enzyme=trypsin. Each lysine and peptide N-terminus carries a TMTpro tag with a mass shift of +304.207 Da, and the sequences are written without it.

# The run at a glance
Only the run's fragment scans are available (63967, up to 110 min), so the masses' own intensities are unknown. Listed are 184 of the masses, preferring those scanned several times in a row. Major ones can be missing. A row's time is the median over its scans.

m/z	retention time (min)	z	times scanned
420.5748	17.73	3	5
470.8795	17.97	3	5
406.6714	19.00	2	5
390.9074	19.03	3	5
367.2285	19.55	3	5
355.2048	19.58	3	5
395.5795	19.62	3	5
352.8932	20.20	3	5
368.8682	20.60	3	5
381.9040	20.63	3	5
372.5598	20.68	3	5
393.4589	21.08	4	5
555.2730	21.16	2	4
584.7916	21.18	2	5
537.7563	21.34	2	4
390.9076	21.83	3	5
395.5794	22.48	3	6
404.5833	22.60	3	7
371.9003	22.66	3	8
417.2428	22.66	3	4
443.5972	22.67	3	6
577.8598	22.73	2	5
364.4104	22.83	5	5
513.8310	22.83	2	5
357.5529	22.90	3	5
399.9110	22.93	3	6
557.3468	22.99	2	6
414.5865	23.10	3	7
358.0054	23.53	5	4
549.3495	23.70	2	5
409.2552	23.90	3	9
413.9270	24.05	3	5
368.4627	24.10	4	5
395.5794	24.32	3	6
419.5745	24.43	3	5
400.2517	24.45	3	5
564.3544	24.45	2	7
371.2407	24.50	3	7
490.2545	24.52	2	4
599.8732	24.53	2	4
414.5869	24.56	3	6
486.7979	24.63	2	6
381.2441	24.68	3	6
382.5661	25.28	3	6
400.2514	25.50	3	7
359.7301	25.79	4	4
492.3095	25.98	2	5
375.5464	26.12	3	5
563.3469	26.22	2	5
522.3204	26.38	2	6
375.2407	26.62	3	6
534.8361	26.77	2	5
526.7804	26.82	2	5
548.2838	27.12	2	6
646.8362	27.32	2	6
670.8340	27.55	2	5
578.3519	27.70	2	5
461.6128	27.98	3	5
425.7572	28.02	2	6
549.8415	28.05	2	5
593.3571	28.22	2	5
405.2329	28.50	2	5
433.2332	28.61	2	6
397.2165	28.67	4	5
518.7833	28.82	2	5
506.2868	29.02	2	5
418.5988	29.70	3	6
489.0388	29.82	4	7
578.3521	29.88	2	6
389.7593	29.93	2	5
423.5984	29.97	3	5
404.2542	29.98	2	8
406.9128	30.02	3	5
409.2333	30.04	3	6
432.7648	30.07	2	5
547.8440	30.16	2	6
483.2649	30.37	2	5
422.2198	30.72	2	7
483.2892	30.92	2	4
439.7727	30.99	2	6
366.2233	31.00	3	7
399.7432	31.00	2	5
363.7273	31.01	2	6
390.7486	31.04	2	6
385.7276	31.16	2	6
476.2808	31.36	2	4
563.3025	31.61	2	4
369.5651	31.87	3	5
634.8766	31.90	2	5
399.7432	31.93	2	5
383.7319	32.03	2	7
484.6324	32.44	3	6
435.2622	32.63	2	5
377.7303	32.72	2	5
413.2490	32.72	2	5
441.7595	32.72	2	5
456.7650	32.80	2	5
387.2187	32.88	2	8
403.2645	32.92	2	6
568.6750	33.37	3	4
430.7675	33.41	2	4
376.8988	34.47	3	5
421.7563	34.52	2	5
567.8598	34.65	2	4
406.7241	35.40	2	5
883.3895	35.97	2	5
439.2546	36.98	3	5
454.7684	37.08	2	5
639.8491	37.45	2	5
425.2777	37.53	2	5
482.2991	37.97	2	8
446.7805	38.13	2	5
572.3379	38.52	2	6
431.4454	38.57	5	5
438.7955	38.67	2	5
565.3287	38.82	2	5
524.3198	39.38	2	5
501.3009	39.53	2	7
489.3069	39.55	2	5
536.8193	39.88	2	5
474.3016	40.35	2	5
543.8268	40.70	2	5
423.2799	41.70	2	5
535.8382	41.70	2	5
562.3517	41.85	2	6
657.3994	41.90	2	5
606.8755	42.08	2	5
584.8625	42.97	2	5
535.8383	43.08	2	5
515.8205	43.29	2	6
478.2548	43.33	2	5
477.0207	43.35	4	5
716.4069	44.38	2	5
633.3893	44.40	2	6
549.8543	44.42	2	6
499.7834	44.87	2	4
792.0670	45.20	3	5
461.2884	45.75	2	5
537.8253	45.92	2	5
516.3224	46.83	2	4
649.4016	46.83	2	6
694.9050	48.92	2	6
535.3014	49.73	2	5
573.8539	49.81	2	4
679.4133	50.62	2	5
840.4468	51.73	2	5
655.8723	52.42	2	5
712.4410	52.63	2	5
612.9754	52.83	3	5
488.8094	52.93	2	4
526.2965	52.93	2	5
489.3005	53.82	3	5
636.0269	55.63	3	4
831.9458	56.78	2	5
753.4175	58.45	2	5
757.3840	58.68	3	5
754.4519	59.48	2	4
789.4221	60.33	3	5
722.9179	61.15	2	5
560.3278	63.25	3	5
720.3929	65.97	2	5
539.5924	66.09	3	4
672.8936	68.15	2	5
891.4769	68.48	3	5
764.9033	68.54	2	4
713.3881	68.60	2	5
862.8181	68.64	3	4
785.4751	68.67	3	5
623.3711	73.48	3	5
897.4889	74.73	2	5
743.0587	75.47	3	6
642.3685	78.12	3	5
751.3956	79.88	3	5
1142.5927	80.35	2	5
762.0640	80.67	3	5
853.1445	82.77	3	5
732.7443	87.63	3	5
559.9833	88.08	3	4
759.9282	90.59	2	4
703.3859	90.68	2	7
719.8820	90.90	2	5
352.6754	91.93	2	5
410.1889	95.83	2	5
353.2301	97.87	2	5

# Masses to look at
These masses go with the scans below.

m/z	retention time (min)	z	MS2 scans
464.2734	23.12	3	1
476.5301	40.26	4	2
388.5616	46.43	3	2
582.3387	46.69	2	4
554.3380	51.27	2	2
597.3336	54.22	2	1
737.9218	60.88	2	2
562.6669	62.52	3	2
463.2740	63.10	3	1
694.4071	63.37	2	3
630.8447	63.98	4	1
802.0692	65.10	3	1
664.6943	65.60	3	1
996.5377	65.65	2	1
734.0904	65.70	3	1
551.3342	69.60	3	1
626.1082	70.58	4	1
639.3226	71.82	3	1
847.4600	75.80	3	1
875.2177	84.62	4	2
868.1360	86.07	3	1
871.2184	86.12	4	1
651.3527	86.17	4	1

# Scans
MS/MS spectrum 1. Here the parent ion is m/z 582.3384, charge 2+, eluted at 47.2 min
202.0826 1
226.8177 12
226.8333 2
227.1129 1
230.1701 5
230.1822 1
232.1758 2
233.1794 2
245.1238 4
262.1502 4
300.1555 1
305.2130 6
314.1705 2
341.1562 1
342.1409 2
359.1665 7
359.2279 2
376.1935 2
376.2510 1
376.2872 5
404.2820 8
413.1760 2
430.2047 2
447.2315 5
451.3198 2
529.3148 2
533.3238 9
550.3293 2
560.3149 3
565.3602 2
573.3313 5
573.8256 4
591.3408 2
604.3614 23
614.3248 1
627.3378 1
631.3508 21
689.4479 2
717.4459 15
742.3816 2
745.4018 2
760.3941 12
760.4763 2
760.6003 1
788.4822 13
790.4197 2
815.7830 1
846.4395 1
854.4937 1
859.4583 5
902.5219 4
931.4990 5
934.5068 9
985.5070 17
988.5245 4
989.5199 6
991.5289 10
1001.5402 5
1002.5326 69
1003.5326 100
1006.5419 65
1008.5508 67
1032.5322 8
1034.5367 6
Peak identities: {"y2-NH3+": 245.1238, "y2+": 262.1502, "intact tag": 305.2130, "EAL internal": 314.1705, "y3-NH3+": 359.1665, "y3+": 376.1935, "a1+": 376.2872, "b1+": 404.2820, "y4-NH3+": 430.2047, "y4+": 447.2315, "b2+": 533.3238, "y5+": 560.3149, "prec-H2O++": 573.3313, "prec-NH3++": 573.8256, "b3+": 604.3614, "y6-NH3+": 614.3248, "y6+": 631.3508, "a4+": 689.4479, "b4+": 717.4459, "y7-H2O+": 742.3816, "y7+": 760.3941, "b5+": 788.4822, "b6+": 902.5219}
Suggested sequence: VEALANSR (0.99)

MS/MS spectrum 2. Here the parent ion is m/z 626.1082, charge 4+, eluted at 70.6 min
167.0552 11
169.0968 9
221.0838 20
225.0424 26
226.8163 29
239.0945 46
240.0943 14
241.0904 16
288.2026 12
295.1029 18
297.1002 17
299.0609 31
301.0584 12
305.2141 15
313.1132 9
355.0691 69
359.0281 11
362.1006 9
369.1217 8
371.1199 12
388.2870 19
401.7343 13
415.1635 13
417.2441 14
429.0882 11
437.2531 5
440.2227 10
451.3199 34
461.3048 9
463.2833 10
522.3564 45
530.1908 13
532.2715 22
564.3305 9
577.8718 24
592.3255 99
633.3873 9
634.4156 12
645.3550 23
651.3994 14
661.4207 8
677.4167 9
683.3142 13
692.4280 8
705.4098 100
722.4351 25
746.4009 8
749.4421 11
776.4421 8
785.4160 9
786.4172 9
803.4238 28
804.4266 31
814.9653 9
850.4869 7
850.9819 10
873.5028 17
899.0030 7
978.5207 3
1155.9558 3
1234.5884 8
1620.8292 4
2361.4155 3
Peak identities: {"intact tag": 305.2141, "MDD internal": 362.1006, "PAMD internal": 415.1635, "y1+": 451.3199, "b2+": 463.2833, "y2+": 522.3564, "PAMDD internal": 530.1908, "a3+": 564.3305, "y5++": 577.8718, "b3+": 592.3255, "y3-H2O+": 633.3873, "y6++": 634.4156, "y3+": 651.3994, "DLK internal": 661.4207, "a4+": 677.4167, "b4+": 705.4098, "y4+": 722.4351, "y8++": 749.4421, "DDLK internal": 776.4421, "y9++": 814.9653, "y10++": 850.4869, "y10++ isotope": 850.9819, "b6+": 873.5028, "y11++": 899.0030, "b9+": 1234.5884}
Suggested sequence: SAELPAMDDLKAEAK (0.99)

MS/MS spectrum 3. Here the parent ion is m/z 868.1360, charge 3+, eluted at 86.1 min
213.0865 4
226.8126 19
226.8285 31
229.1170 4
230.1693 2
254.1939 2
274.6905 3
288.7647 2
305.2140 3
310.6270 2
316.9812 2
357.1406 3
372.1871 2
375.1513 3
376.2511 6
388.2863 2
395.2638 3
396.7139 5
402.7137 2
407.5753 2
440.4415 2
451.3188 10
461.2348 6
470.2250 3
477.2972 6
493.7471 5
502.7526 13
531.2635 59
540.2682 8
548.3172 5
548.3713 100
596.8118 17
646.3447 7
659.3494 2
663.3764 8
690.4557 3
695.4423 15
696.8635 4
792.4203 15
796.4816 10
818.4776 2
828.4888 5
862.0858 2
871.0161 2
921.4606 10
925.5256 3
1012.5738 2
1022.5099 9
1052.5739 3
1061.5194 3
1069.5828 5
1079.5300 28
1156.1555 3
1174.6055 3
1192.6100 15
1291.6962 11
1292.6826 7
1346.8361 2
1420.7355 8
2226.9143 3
Peak identities: {"VE internal": 229.1170, "y2++": 274.6905, "intact tag": 305.2140, "GSET internal": 375.1513, "b1+": 376.2511, "y1+": 451.3188, "b2+": 477.2972, "y2+": 548.3713, "b3+": 663.3764, "y3+": 695.4423, "b4+": 792.4203, "y4+": 796.4816, "b5+": 921.4606, "y5+": 925.5256, "b6+": 1022.5099, "b7-H2O+": 1061.5194, "y7+": 1069.5828, "b7+": 1079.5300, "b8-H2O+": 1174.6055, "b8+": 1192.6100, "b10+": 1420.7355}
Suggested sequence: ATWEETGLVELGSETFPK (0.99)

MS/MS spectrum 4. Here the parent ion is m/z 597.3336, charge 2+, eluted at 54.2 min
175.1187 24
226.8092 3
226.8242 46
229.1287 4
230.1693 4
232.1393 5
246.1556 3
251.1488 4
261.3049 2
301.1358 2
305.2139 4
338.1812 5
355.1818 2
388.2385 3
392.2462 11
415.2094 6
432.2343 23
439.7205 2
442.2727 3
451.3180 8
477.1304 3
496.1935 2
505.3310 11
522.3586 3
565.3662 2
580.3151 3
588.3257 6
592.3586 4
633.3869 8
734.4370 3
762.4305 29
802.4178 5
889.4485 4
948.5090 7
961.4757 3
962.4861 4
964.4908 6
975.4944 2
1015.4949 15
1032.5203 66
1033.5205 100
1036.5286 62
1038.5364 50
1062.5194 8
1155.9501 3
Peak identities: {"y1+": 175.1187, "y2-NH3+": 229.1287, "y2+": 246.1556, "intact tag": 305.2139, "b1+": 392.2462, "y3-NH3+": 415.2094, "y3+": 432.2343, "b2+": 505.3310, "prec-H2O++": 588.3257, "b3+": 633.3869, "a4+": 734.4370, "b4+": 762.4305, "y6+": 802.4178, "b5+": 948.5090}
Suggested sequence: SIQEWAR (0.99)

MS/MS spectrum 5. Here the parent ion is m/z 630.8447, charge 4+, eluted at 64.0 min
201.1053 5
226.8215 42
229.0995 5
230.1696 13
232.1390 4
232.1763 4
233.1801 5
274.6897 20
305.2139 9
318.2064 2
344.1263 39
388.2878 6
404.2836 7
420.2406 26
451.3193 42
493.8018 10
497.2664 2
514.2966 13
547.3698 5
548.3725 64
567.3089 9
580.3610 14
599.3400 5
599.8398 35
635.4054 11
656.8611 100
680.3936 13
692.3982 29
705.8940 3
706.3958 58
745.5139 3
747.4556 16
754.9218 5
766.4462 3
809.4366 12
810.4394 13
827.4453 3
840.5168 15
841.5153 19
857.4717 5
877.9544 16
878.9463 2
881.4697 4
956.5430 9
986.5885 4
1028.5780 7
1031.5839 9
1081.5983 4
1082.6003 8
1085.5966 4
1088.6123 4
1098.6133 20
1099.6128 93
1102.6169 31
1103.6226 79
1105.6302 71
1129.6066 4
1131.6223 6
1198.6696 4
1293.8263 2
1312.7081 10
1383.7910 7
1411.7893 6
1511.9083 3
Peak identities: {"y2++": 274.6897, "intact tag": 305.2139, "y3++": 318.2064, "PMD internal": 344.1263, "y1+": 451.3193, "b6++": 493.8018, "y2+": 548.3725, "b8++": 599.8398, "y3+": 635.4054, "b9++": 656.8611, "b10++": 706.3958, "b11++": 754.9218, "y4+": 766.4462, "b5-NH3+": 840.5168, "b13++": 877.9544, "y5+": 881.4697, "b6+": 986.5885, "b8+": 1198.6696, "b9+": 1312.7081, "a10+": 1383.7910, "b10+": 1411.7893}
Suggested sequence: SRPIVEPDNVPMDMSPK (0.90)

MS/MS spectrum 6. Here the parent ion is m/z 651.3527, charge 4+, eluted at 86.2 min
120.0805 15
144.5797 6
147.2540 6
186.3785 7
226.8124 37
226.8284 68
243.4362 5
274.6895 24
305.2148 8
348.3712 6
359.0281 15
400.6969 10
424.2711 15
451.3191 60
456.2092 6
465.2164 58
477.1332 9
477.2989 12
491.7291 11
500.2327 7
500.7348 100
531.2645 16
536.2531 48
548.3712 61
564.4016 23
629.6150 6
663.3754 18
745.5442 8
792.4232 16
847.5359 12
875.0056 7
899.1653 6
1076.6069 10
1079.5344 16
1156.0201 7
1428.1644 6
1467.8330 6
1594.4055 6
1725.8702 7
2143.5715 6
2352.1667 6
The same neutral mass as scan 3, in a different charge state and at about the same time. The peaks in common include scan 3's b2+, b3+, b4+, b7+, y1+, y2+ and y2++.
Peak identities: {"immonium F": 120.0805, "y2++": 274.6895, "intact tag": 305.2148, "y1+": 451.3191, "b2+": 477.2989, "y2+": 548.3712, "b3+": 663.3754, "b4+": 792.4232, "b7+": 1079.5344}
Suggested sequence: ATWEETGLVELGSETFPK (0.90)

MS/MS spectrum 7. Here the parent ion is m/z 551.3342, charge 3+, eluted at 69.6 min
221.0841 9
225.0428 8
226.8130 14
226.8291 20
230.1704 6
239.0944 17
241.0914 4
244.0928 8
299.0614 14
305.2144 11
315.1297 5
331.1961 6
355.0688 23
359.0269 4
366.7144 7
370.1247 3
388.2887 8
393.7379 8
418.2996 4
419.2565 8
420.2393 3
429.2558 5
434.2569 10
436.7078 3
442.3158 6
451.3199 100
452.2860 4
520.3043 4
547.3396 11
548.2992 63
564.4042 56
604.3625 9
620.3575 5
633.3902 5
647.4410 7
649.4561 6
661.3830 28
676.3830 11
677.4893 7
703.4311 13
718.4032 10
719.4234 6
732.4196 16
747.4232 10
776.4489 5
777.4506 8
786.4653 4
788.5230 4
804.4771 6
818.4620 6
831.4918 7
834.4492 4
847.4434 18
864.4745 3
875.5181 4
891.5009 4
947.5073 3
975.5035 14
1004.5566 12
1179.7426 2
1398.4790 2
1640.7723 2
Peak identities: {"DQ internal": 244.0928, "intact tag": 305.2144, "ADQ internal": 315.1297, "b1+": 419.2565, "y1+": 451.3199, "a2+": 520.3043, "b2+": 548.2992, "y2+": 564.4042, "a3+": 633.3902, "b3+": 661.3830, "y3+": 677.4893, "b4+": 732.4196, "y4-NH3+": 788.5230, "b5+": 847.4434, "a6+": 947.5073, "b6+": 975.5035}
Suggested sequence: NEIADQILK (0.99)

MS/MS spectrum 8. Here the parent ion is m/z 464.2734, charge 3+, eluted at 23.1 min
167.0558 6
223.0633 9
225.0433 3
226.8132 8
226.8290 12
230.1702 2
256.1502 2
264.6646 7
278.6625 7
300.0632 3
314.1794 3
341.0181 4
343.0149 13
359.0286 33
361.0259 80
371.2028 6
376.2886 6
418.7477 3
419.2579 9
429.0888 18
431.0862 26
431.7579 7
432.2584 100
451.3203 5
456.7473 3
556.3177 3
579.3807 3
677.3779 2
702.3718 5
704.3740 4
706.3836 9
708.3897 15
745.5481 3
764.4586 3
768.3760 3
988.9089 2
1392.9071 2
Peak identities: {"b2++": 278.6625, "b3++": 314.1794, "b4++": 371.2028, "b1+": 419.2579, "y1+": 451.3203, "b2+": 556.3177, "y2+": 579.3807, "y4+": 764.4586}
Suggested sequence: NHANAQK (0.90)

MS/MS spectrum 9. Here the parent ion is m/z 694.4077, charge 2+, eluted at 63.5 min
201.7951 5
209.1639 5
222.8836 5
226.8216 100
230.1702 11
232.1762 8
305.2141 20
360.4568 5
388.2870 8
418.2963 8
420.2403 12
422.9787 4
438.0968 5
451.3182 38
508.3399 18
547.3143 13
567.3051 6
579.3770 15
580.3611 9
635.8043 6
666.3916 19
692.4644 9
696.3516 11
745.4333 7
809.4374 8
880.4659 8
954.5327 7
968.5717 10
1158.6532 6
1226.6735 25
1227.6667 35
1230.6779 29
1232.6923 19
Peak identities: {"intact tag": 305.2141, "b1+": 420.2403, "y1+": 451.3182, "y2+": 508.3399, "b2+": 567.3051, "y3+": 579.3770, "y4+": 692.4644, "b3+": 696.3516, "b4+": 809.4374, "b5+": 880.4659, "y6+": 968.5717}
Suggested sequence: DFELAGK (0.99)

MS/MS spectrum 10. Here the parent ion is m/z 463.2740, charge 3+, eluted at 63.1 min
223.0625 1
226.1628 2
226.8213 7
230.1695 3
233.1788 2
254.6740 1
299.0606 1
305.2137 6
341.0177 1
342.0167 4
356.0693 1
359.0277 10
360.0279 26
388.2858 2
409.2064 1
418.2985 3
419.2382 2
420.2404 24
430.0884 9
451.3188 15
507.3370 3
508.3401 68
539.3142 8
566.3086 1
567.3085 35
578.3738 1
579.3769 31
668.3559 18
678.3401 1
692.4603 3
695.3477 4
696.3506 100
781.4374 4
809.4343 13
The same neutral mass as scan 9, at another charge and at about the same time. Shared peaks include that scan's b1+, b2+, b3+, b4+, y1+, y2+, y3+ and y4+.
Peak identities: {"y1++": 226.1628, "y2++": 254.6740, "intact tag": 305.2137, "b1+": 420.2404, "y1+": 451.3188, "y2+": 508.3401, "a2+": 539.3142, "b2+": 567.3085, "y3+": 579.3769, "a3+": 668.3559, "b3-H2O+": 678.3401, "y4+": 692.4603, "b3+": 696.3506, "a4+": 781.4374, "b4+": 809.4343}
Suggested sequence: DFELAGK (0.99)

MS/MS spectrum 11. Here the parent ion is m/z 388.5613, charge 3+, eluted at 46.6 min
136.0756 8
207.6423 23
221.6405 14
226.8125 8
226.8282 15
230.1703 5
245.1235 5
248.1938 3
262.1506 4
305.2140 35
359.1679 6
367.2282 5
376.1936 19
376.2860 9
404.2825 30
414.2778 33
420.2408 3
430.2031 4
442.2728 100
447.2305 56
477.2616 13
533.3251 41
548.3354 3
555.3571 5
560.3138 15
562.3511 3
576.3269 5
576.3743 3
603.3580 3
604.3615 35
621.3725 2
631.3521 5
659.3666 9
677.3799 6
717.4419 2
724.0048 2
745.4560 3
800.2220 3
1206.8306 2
Same neutral mass as scan 1, at another charge. Recurring here: scan 1's b2+, b3+, b4+, y2+, y3+, y4+, y5+ and y6+.
Peak identities: {"y2-NH3+": 245.1235, "y2+": 262.1506, "intact tag": 305.2140, "y3-NH3+": 359.1679, "y3+": 376.1936, "a1+": 376.2860, "b1+": 404.2825, "y4-NH3+": 430.2031, "y4+": 447.2305, "b2+": 533.3251, "y5+": 560.3138, "b3+": 604.3615, "y6+": 631.3521, "b4+": 717.4419}
Suggested sequence: VEALANSR (0.99)

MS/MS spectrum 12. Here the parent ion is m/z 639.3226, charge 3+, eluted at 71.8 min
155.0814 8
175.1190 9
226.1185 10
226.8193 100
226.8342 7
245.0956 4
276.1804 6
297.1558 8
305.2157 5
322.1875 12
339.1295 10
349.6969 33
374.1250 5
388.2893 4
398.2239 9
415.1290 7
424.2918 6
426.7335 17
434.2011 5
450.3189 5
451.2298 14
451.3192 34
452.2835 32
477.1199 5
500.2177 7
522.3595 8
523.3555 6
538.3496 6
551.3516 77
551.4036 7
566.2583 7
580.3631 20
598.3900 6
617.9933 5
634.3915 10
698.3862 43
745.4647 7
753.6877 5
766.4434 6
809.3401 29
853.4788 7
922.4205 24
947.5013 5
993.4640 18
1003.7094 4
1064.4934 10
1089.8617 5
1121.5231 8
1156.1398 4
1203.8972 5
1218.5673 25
Peak identities: {"PG internal": 155.0814, "y1+": 175.1190, "y3++": 226.1185, "M[+15.9949]P internal": 245.0956, "PGAA internal": 297.1558, "intact tag": 305.2157, "y2+": 322.1875, "a1+": 424.2918, "y3-NH3+": 434.2011, "y3+": 451.2298, "b1+": 452.2835, "a2+": 523.3555, "b2+": 551.3516, "y4+": 566.2583, "prec-CH4SO+++": 617.9933, "b3-CH4SO+": 634.3915, "b3+": 698.3862, "y6+": 809.3401, "y7+": 922.4205, "y8+": 993.4640, "y9+": 1064.4934, "y10+": 1121.5231, "y11+": 1218.5673}
Suggested sequence: FVM[+15.9949]PGAALNEDEFR (0.99)

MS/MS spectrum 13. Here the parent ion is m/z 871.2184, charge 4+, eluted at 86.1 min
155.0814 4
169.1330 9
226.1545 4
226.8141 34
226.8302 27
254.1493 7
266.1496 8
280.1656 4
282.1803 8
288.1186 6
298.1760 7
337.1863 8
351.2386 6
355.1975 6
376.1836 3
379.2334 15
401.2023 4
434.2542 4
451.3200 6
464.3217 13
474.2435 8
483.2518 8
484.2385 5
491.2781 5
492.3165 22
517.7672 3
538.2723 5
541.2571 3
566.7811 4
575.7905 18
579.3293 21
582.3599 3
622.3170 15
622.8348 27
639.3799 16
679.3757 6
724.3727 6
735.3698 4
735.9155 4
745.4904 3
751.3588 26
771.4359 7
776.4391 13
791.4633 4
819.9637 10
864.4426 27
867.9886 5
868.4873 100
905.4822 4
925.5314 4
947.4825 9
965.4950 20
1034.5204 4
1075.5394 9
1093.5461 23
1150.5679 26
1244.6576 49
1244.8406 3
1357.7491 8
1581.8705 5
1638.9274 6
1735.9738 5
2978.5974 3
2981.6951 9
Peak identities: {"GP internal": 155.0814, "GPV internal": 254.1493, "PPA internal": 266.1496, "PVT-H2O internal": 280.1656, "PAL internal": 282.1803, "TGE internal": 288.1186, "PVT internal": 298.1760, "GPVT internal": 355.1975, "LPPA internal": 379.2334, "TGEL internal": 401.2023, "b1+": 434.2542, "y1+": 451.3200, "PVTGE internal": 484.2385, "b2+": 491.2781, "PPALL internal": 492.3165, "y6++": 517.7672, "y13+++": 579.3293, "y2+": 582.3599, "b3+": 622.3170, "y8++": 622.8348, "y3+": 639.3799, "y9++": 679.3757, "y10++": 735.9155, "b4+": 751.3588, "y11++": 771.4359, "y4+": 776.4391, "y12++": 819.9637, "b5+": 864.4426, "y13++": 868.4873, "y5+": 905.4822, "b6-H2O+": 947.4825, "b6+": 965.4950, "y6+": 1034.5204, "b7-H2O+": 1075.5394, "b7+": 1093.5461, "b8+": 1150.5679, "y8+": 1244.6576, "y9+": 1357.7491, "y12+": 1638.9274, "y13+": 1735.9738}
Suggested sequence: EGMELTQGPVTGELPPALLPIEEHGMK (0.99)

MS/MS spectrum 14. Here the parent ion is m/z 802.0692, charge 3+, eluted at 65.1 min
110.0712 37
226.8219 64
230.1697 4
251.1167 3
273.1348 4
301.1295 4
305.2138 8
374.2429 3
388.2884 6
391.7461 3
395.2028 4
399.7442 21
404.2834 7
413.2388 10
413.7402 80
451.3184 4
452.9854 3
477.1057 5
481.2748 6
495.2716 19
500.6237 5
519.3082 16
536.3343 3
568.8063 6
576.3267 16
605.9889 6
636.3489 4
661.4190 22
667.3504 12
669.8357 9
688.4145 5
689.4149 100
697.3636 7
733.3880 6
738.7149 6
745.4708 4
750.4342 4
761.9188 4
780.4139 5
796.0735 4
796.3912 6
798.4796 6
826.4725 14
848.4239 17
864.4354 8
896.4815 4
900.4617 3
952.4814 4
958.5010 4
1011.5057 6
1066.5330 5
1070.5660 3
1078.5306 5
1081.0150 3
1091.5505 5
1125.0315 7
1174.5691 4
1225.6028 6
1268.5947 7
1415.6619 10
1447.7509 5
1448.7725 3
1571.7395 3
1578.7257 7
Peak identities: {"immonium H": 110.0712, "HY-CO internal": 273.1348, "HY internal": 301.1295, "intact tag": 305.2138, "b1+": 404.2834, "b5++": 413.7402, "b6++": 495.2716, "b2+": 519.3082, "b7++": 568.8063, "b3+": 576.3267, "a4+": 661.4190, "b9++": 669.8357, "b4+": 689.4149, "prec-NH3+++": 796.3912, "a5+": 798.4796, "b5+": 826.4725, "y6+": 952.4814, "y7+": 1066.5330, "y9+": 1268.5947, "y10+": 1415.6619, "y11+": 1578.7257}
Suggested sequence: VDGLHYFSDNKDVDGD (0.99)

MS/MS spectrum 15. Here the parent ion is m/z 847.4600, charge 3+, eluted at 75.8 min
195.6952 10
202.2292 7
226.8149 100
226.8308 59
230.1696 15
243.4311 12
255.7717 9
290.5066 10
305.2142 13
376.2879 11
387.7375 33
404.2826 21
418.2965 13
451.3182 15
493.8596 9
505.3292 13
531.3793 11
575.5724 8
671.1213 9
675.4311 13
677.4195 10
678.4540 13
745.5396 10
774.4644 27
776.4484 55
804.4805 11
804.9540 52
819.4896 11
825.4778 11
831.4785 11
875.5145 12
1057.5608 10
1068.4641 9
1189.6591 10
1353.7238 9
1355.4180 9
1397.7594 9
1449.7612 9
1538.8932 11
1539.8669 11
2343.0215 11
Peak identities: {"intact tag": 305.2142, "y4++": 387.7375, "b1+": 418.2965, "y1+": 451.3182, "b2+": 531.3793, "y3+": 677.4195, "b3+": 678.4540, "y4+": 774.4644, "b4+": 825.4778, "y5+": 831.4785, "b9+": 1353.7238, "y10-NH3+": 1397.7594}
Suggested sequence: ILFM[+15.9949]DEGQVVEQGPPEK (0.99)

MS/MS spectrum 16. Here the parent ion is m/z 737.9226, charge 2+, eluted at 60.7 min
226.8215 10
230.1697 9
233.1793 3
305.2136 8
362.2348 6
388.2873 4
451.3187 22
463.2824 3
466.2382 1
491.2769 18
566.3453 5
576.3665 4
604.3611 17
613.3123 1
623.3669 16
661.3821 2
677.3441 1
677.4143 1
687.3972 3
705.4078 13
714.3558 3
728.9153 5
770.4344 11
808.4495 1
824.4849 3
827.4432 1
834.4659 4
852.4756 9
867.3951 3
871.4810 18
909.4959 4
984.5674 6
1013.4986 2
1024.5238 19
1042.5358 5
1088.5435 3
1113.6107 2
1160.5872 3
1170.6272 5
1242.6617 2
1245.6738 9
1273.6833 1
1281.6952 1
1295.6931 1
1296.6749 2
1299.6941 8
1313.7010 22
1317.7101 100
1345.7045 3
Peak identities: {"intact tag": 305.2136, "b1+": 362.2348, "y1+": 451.3187, "a2+": 463.2824, "b2+": 491.2769, "y2+": 566.3453, "a3+": 576.3665, "b3+": 604.3611, "y3+": 623.3669, "a4+": 677.4143, "b4-H2O+": 687.3972, "b4+": 705.4078, "prec-H2O++": 728.9153, "y4+": 770.4344, "a5+": 824.4849, "b5-H2O+": 834.4659, "b5+": 852.4756, "y5+": 871.4810, "b6+": 909.4959, "y6+": 984.5674, "b7+": 1024.5238, "y7+": 1113.6107}
Suggested sequence: GEITFGDK (0.99)

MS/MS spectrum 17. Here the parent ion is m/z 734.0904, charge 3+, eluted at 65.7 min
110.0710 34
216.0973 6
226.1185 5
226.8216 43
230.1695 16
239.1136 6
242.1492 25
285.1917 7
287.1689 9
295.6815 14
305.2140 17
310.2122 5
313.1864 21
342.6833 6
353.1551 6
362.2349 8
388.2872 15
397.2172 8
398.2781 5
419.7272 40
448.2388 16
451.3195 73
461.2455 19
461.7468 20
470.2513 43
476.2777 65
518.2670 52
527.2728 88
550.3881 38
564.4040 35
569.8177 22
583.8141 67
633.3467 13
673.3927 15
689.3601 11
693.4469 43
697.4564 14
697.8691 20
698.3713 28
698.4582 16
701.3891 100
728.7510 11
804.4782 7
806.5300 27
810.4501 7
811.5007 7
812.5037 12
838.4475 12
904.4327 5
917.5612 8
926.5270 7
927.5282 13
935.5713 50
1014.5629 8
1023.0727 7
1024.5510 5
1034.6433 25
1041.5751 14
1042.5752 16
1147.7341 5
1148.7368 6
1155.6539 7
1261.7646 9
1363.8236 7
Peak identities: {"immonium H": 110.0710, "TN internal": 216.0973, "PQ internal": 226.1185, "HT internal": 239.1136, "intact tag": 305.2140, "HTN internal": 353.1551, "b1+": 362.2349, "b5++": 419.7272, "b6-H2O++": 461.2455, "b6-H2O++ isotope": 461.7468, "b6++": 470.2513, "b2+": 476.2777, "b7-H2O++": 518.2670, "b7++": 527.2728, "y2+": 564.4040, "b8++": 583.8141, "b9++": 633.3467, "y9-NH3++": 673.3927, "b10-NH3++": 689.3601, "y3+": 693.4469, "b10++": 697.8691, "b10++ isotope": 698.3713, "b4+": 701.3891, "EIEK internal": 804.4782, "y4+": 806.5300, "a5+": 810.4501, "b5+": 838.4475, "y5-H2O+": 917.5612, "y5+": 935.5713, "y6+": 1034.6433, "y7+": 1147.7341, "y7+ isotope": 1148.7368, "y8+": 1261.7646}
Suggested sequence: GNPQHTNLVEIEKI (0.99)

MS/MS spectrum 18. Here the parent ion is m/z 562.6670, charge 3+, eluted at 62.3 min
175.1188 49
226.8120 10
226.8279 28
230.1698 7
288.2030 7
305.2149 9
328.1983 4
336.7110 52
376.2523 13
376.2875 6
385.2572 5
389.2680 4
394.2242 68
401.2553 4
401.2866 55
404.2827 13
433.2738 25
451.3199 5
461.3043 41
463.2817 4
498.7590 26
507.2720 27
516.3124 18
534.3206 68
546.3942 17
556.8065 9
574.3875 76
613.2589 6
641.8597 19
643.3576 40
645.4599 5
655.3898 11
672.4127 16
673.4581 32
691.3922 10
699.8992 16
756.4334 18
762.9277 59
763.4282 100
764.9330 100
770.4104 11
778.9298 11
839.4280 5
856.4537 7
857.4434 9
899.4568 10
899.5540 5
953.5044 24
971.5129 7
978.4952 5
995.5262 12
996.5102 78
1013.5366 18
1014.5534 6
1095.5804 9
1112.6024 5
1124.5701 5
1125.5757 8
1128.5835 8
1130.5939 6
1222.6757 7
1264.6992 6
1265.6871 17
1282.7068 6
Peak identities: {"y1+": 175.1188, "y2+": 288.2030, "intact tag": 305.2149, "y5-NH3++": 328.1983, "y5++": 336.7110, "a1+": 376.2875, "y6++": 394.2242, "y3+": 401.2866, "b1+": 404.2827, "b2+": 461.3043, "y8-NH3++": 498.7590, "y8++": 507.2720, "y4+": 516.3124, "a3+": 546.3942, "y9++": 556.8065, "b3+": 574.3875, "PEDRD internal": 613.2589, "y11++": 641.8597, "b9++": 643.3576, "a4+": 645.4599, "y5-NH3+": 655.3898, "y5+": 672.4127, "b4+": 673.4581, "b10-NH3++": 691.3922, "b10++": 699.8992, "b11++": 756.4334, "y6-NH3+": 770.4104, "y7-NH3+": 899.4568, "b6+": 899.5540, "y8-H2O+": 995.5262, "y8-NH3+": 996.5102, "y8+": 1013.5366, "y9-NH3+": 1095.5804, "y9+": 1112.6024, "y11-H2O+": 1264.6992, "y11-NH3+": 1265.6871, "y11+": 1282.7068}
Suggested sequence: VGLVPEDRDIIR (0.99)

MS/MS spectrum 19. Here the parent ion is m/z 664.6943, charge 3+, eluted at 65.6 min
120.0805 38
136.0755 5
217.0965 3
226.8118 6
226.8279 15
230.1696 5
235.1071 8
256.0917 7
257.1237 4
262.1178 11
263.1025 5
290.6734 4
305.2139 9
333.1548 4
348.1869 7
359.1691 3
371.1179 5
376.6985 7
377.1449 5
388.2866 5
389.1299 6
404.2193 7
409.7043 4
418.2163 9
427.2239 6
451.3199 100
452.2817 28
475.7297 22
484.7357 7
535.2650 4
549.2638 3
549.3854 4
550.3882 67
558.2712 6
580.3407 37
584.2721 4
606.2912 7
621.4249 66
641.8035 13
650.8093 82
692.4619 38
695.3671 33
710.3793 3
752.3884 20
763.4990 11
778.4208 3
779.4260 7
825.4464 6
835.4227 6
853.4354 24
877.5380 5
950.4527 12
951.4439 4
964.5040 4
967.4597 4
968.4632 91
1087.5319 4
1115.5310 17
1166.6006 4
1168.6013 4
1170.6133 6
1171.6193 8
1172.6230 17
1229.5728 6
Peak identities: {"immonium F": 120.0805, "DF-CO internal": 235.1071, "NAA internal": 257.1237, "FN internal": 262.1178, "DF internal": 263.1025, "intact tag": 305.2139, "FNA internal": 333.1548, "DFN internal": 377.1449, "DGTD internal": 389.1299, "y1+": 451.3199, "b1+": 452.2817, "y2+": 550.3882, "b2+": 580.3407, "y3+": 621.4249, "y4+": 692.4619, "b3+": 695.3671, "b4+": 752.3884, "y5+": 763.4990, "a5+": 825.4464, "b5-H2O+": 835.4227, "b5+": 853.4354, "y6+": 877.5380, "b6-H2O+": 950.4527, "b6-NH3+": 951.4439, "b6+": 968.4632, "a7+": 1087.5319, "b7+": 1115.5310, "b8+": 1229.5728}
Suggested sequence: FQDGTDFNAAAVK (0.99)

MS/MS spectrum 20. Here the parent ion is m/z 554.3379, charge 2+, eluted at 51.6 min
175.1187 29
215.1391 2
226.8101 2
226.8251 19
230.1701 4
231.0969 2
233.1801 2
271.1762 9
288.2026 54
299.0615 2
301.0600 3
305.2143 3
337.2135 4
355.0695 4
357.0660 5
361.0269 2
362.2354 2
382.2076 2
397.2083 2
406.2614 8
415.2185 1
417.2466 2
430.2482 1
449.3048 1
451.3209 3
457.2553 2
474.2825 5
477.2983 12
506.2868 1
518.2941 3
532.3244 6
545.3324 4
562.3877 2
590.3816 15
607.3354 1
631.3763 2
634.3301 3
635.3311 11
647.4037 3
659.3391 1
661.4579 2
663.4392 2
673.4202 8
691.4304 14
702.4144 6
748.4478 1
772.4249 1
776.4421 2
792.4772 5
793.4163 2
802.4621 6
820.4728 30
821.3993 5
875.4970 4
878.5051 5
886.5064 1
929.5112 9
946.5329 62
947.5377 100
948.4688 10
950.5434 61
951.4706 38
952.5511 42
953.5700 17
Peak identities: {"y1+": 175.1187, "y2-NH3+": 271.1762, "y2+": 288.2026, "intact tag": 305.2143, "b1+": 406.2614, "ALTE internal": 415.2185, "y3+": 417.2466, "a2+": 449.3048, "b2+": 477.2983, "y4+": 518.2941, "prec-H2O++": 545.3324, "a3+": 562.3877, "b3+": 590.3816, "y5+": 631.3763, "a4+": 663.4392, "b4-H2O+": 673.4202, "b4+": 691.4304, "y6+": 702.4144, "a5+": 792.4772, "b5-H2O+": 802.4621, "b5+": 820.4728}
Suggested sequence: TALTEIR (0.90) or TAITELR (0.10)

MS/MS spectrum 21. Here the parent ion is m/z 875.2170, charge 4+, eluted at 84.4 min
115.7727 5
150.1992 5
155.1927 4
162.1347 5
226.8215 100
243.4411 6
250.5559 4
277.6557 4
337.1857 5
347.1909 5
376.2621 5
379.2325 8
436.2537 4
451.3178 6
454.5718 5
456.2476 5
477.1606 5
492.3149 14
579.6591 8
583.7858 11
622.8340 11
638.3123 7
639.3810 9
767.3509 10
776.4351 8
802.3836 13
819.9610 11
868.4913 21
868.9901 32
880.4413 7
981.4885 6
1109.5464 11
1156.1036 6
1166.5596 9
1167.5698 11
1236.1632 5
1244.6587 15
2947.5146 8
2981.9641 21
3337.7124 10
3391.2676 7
Against scan 13, this peptide measures about 15.99 Da heavier. Shared peaks include scan 13's y1+, y3+, y4+, y8+, y8++, y12++ and y13++. Shifted by that mass: that scan's b3+ to 638.3123, b4+ to 767.3509, b5+ to 880.4413, b6+ to 981.4885, b7+ to 1109.5464.
Peak identities: {"LPPA internal": 379.2325, "y1+": 451.3178, "PPALL internal": 492.3149, "y8++": 622.8340, "b3+": 638.3123, "y3+": 639.3810, "b4+": 767.3509, "y4+": 776.4351, "y12++": 819.9610, "y13++": 868.4913, "y13++ isotope": 868.9901, "b5+": 880.4413, "b6+": 981.4885, "b7+": 1109.5464, "b8+": 1166.5596, "b8+ isotope": 1167.5698, "y8+": 1244.6587}
Suggested sequence: EGM[+15.9949]ELTQGPVTGELPPALLPIEEHGMK (0.90)

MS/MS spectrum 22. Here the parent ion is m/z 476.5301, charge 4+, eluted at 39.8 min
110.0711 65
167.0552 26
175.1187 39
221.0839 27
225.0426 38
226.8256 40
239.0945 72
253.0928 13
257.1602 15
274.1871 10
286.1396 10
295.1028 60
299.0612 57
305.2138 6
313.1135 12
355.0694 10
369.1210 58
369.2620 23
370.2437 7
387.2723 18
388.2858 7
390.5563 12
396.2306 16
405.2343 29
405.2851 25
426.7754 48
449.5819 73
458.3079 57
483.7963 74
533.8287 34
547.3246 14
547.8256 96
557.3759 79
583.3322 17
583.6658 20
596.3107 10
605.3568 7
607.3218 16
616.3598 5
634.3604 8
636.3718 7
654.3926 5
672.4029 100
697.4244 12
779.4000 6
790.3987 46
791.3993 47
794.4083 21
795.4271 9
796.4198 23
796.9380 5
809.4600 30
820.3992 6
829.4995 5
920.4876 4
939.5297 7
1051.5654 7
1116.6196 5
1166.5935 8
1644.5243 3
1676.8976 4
Peak identities: {"immonium H": 110.0711, "y1+": 175.1187, "HD internal": 253.0928, "y2-NH3+": 257.1602, "y2+": 274.1871, "DVA internal": 286.1396, "intact tag": 305.2138, "b1++": 369.2620, "y3-NH3+": 370.2437, "y3+": 387.2723, "y7-H2O++": 396.2306, "y7++": 405.2343, "b2++": 426.7754, "b6+++": 449.5819, "y4+": 458.3079, "b3++": 483.7963, "b4++": 547.8256, "y5+": 557.3759, "b5++": 616.3598, "y6-H2O+": 654.3926, "y6+": 672.4029, "y7+": 809.4600, "y8-NH3+": 920.4876, "y9+": 1051.5654, "y10+": 1166.5935}
Suggested sequence: KN[+0.9840]NQHDVAIVR (0.98)

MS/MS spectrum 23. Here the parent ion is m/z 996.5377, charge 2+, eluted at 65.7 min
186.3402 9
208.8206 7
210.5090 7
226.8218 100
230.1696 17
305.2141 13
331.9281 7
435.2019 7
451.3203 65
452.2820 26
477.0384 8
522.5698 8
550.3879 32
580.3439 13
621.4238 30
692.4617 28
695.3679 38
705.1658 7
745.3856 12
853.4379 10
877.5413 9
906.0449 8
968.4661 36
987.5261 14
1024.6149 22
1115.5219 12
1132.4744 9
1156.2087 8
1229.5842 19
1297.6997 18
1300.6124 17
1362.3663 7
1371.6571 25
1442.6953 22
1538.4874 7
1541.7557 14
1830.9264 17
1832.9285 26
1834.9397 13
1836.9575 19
The same neutral mass as scan 19, in a different charge state and at about the same time. Recurring here: scan 19's b6+, b7+, b8+, y1+, y2+, y3+, y4+ and y6+.
Peak identities: {"intact tag": 305.2141, "y1+": 451.3203, "b1+": 452.2820, "y2+": 550.3879, "b2+": 580.3439, "y3+": 621.4238, "y4+": 692.4617, "b3+": 695.3679, "b5+": 853.4379, "y6+": 877.5413, "b6+": 968.4661, "prec-H2O++": 987.5261, "y7+": 1024.6149, "b7+": 1115.5219, "b8+": 1229.5842, "y10+": 1297.6997, "b9+": 1300.6124, "b10+": 1371.6571, "b11+": 1442.6953, "b12+": 1541.7557}
Suggested sequence: FQDGTDFNAAAVK (0.99)

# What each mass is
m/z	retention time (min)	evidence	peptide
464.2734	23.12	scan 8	NHANAQK
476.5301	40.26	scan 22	KN[+0.9840]NQHDVAIVR
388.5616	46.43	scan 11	VEALANSR
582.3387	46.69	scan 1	VEALANSR
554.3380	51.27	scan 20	TALTEIR
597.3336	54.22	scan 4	SIQEWAR
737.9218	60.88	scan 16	GEITFGDK
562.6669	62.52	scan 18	VGLVPEDRDIIR
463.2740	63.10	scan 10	DFELAGK
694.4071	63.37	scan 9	DFELAGK
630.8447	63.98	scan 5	SRPIVEPDNVPMDMSPK
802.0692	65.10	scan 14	VDGLHYFSDNKDVDGD
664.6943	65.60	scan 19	FQDGTDFNAAAVK
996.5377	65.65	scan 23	FQDGTDFNAAAVK
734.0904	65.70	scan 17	GNPQHTNLVEIEKI
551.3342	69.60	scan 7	NEIADQILK
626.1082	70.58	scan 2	SAELPAMDDLKAEAK
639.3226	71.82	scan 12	FVM[+15.9949]PGAALNEDEFR
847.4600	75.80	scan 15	ILFM[+15.9949]DEGQVVEQGPPEK
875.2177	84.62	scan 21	EGM[+15.9949]ELTQGPVTGELPPALLPIEEHGMK
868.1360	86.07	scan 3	ATWEETGLVELGSETFPK
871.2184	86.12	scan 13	EGMELTQGPVTGELPPALLPIEEHGMK
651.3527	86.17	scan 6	ATWEETGLVELGSETFPK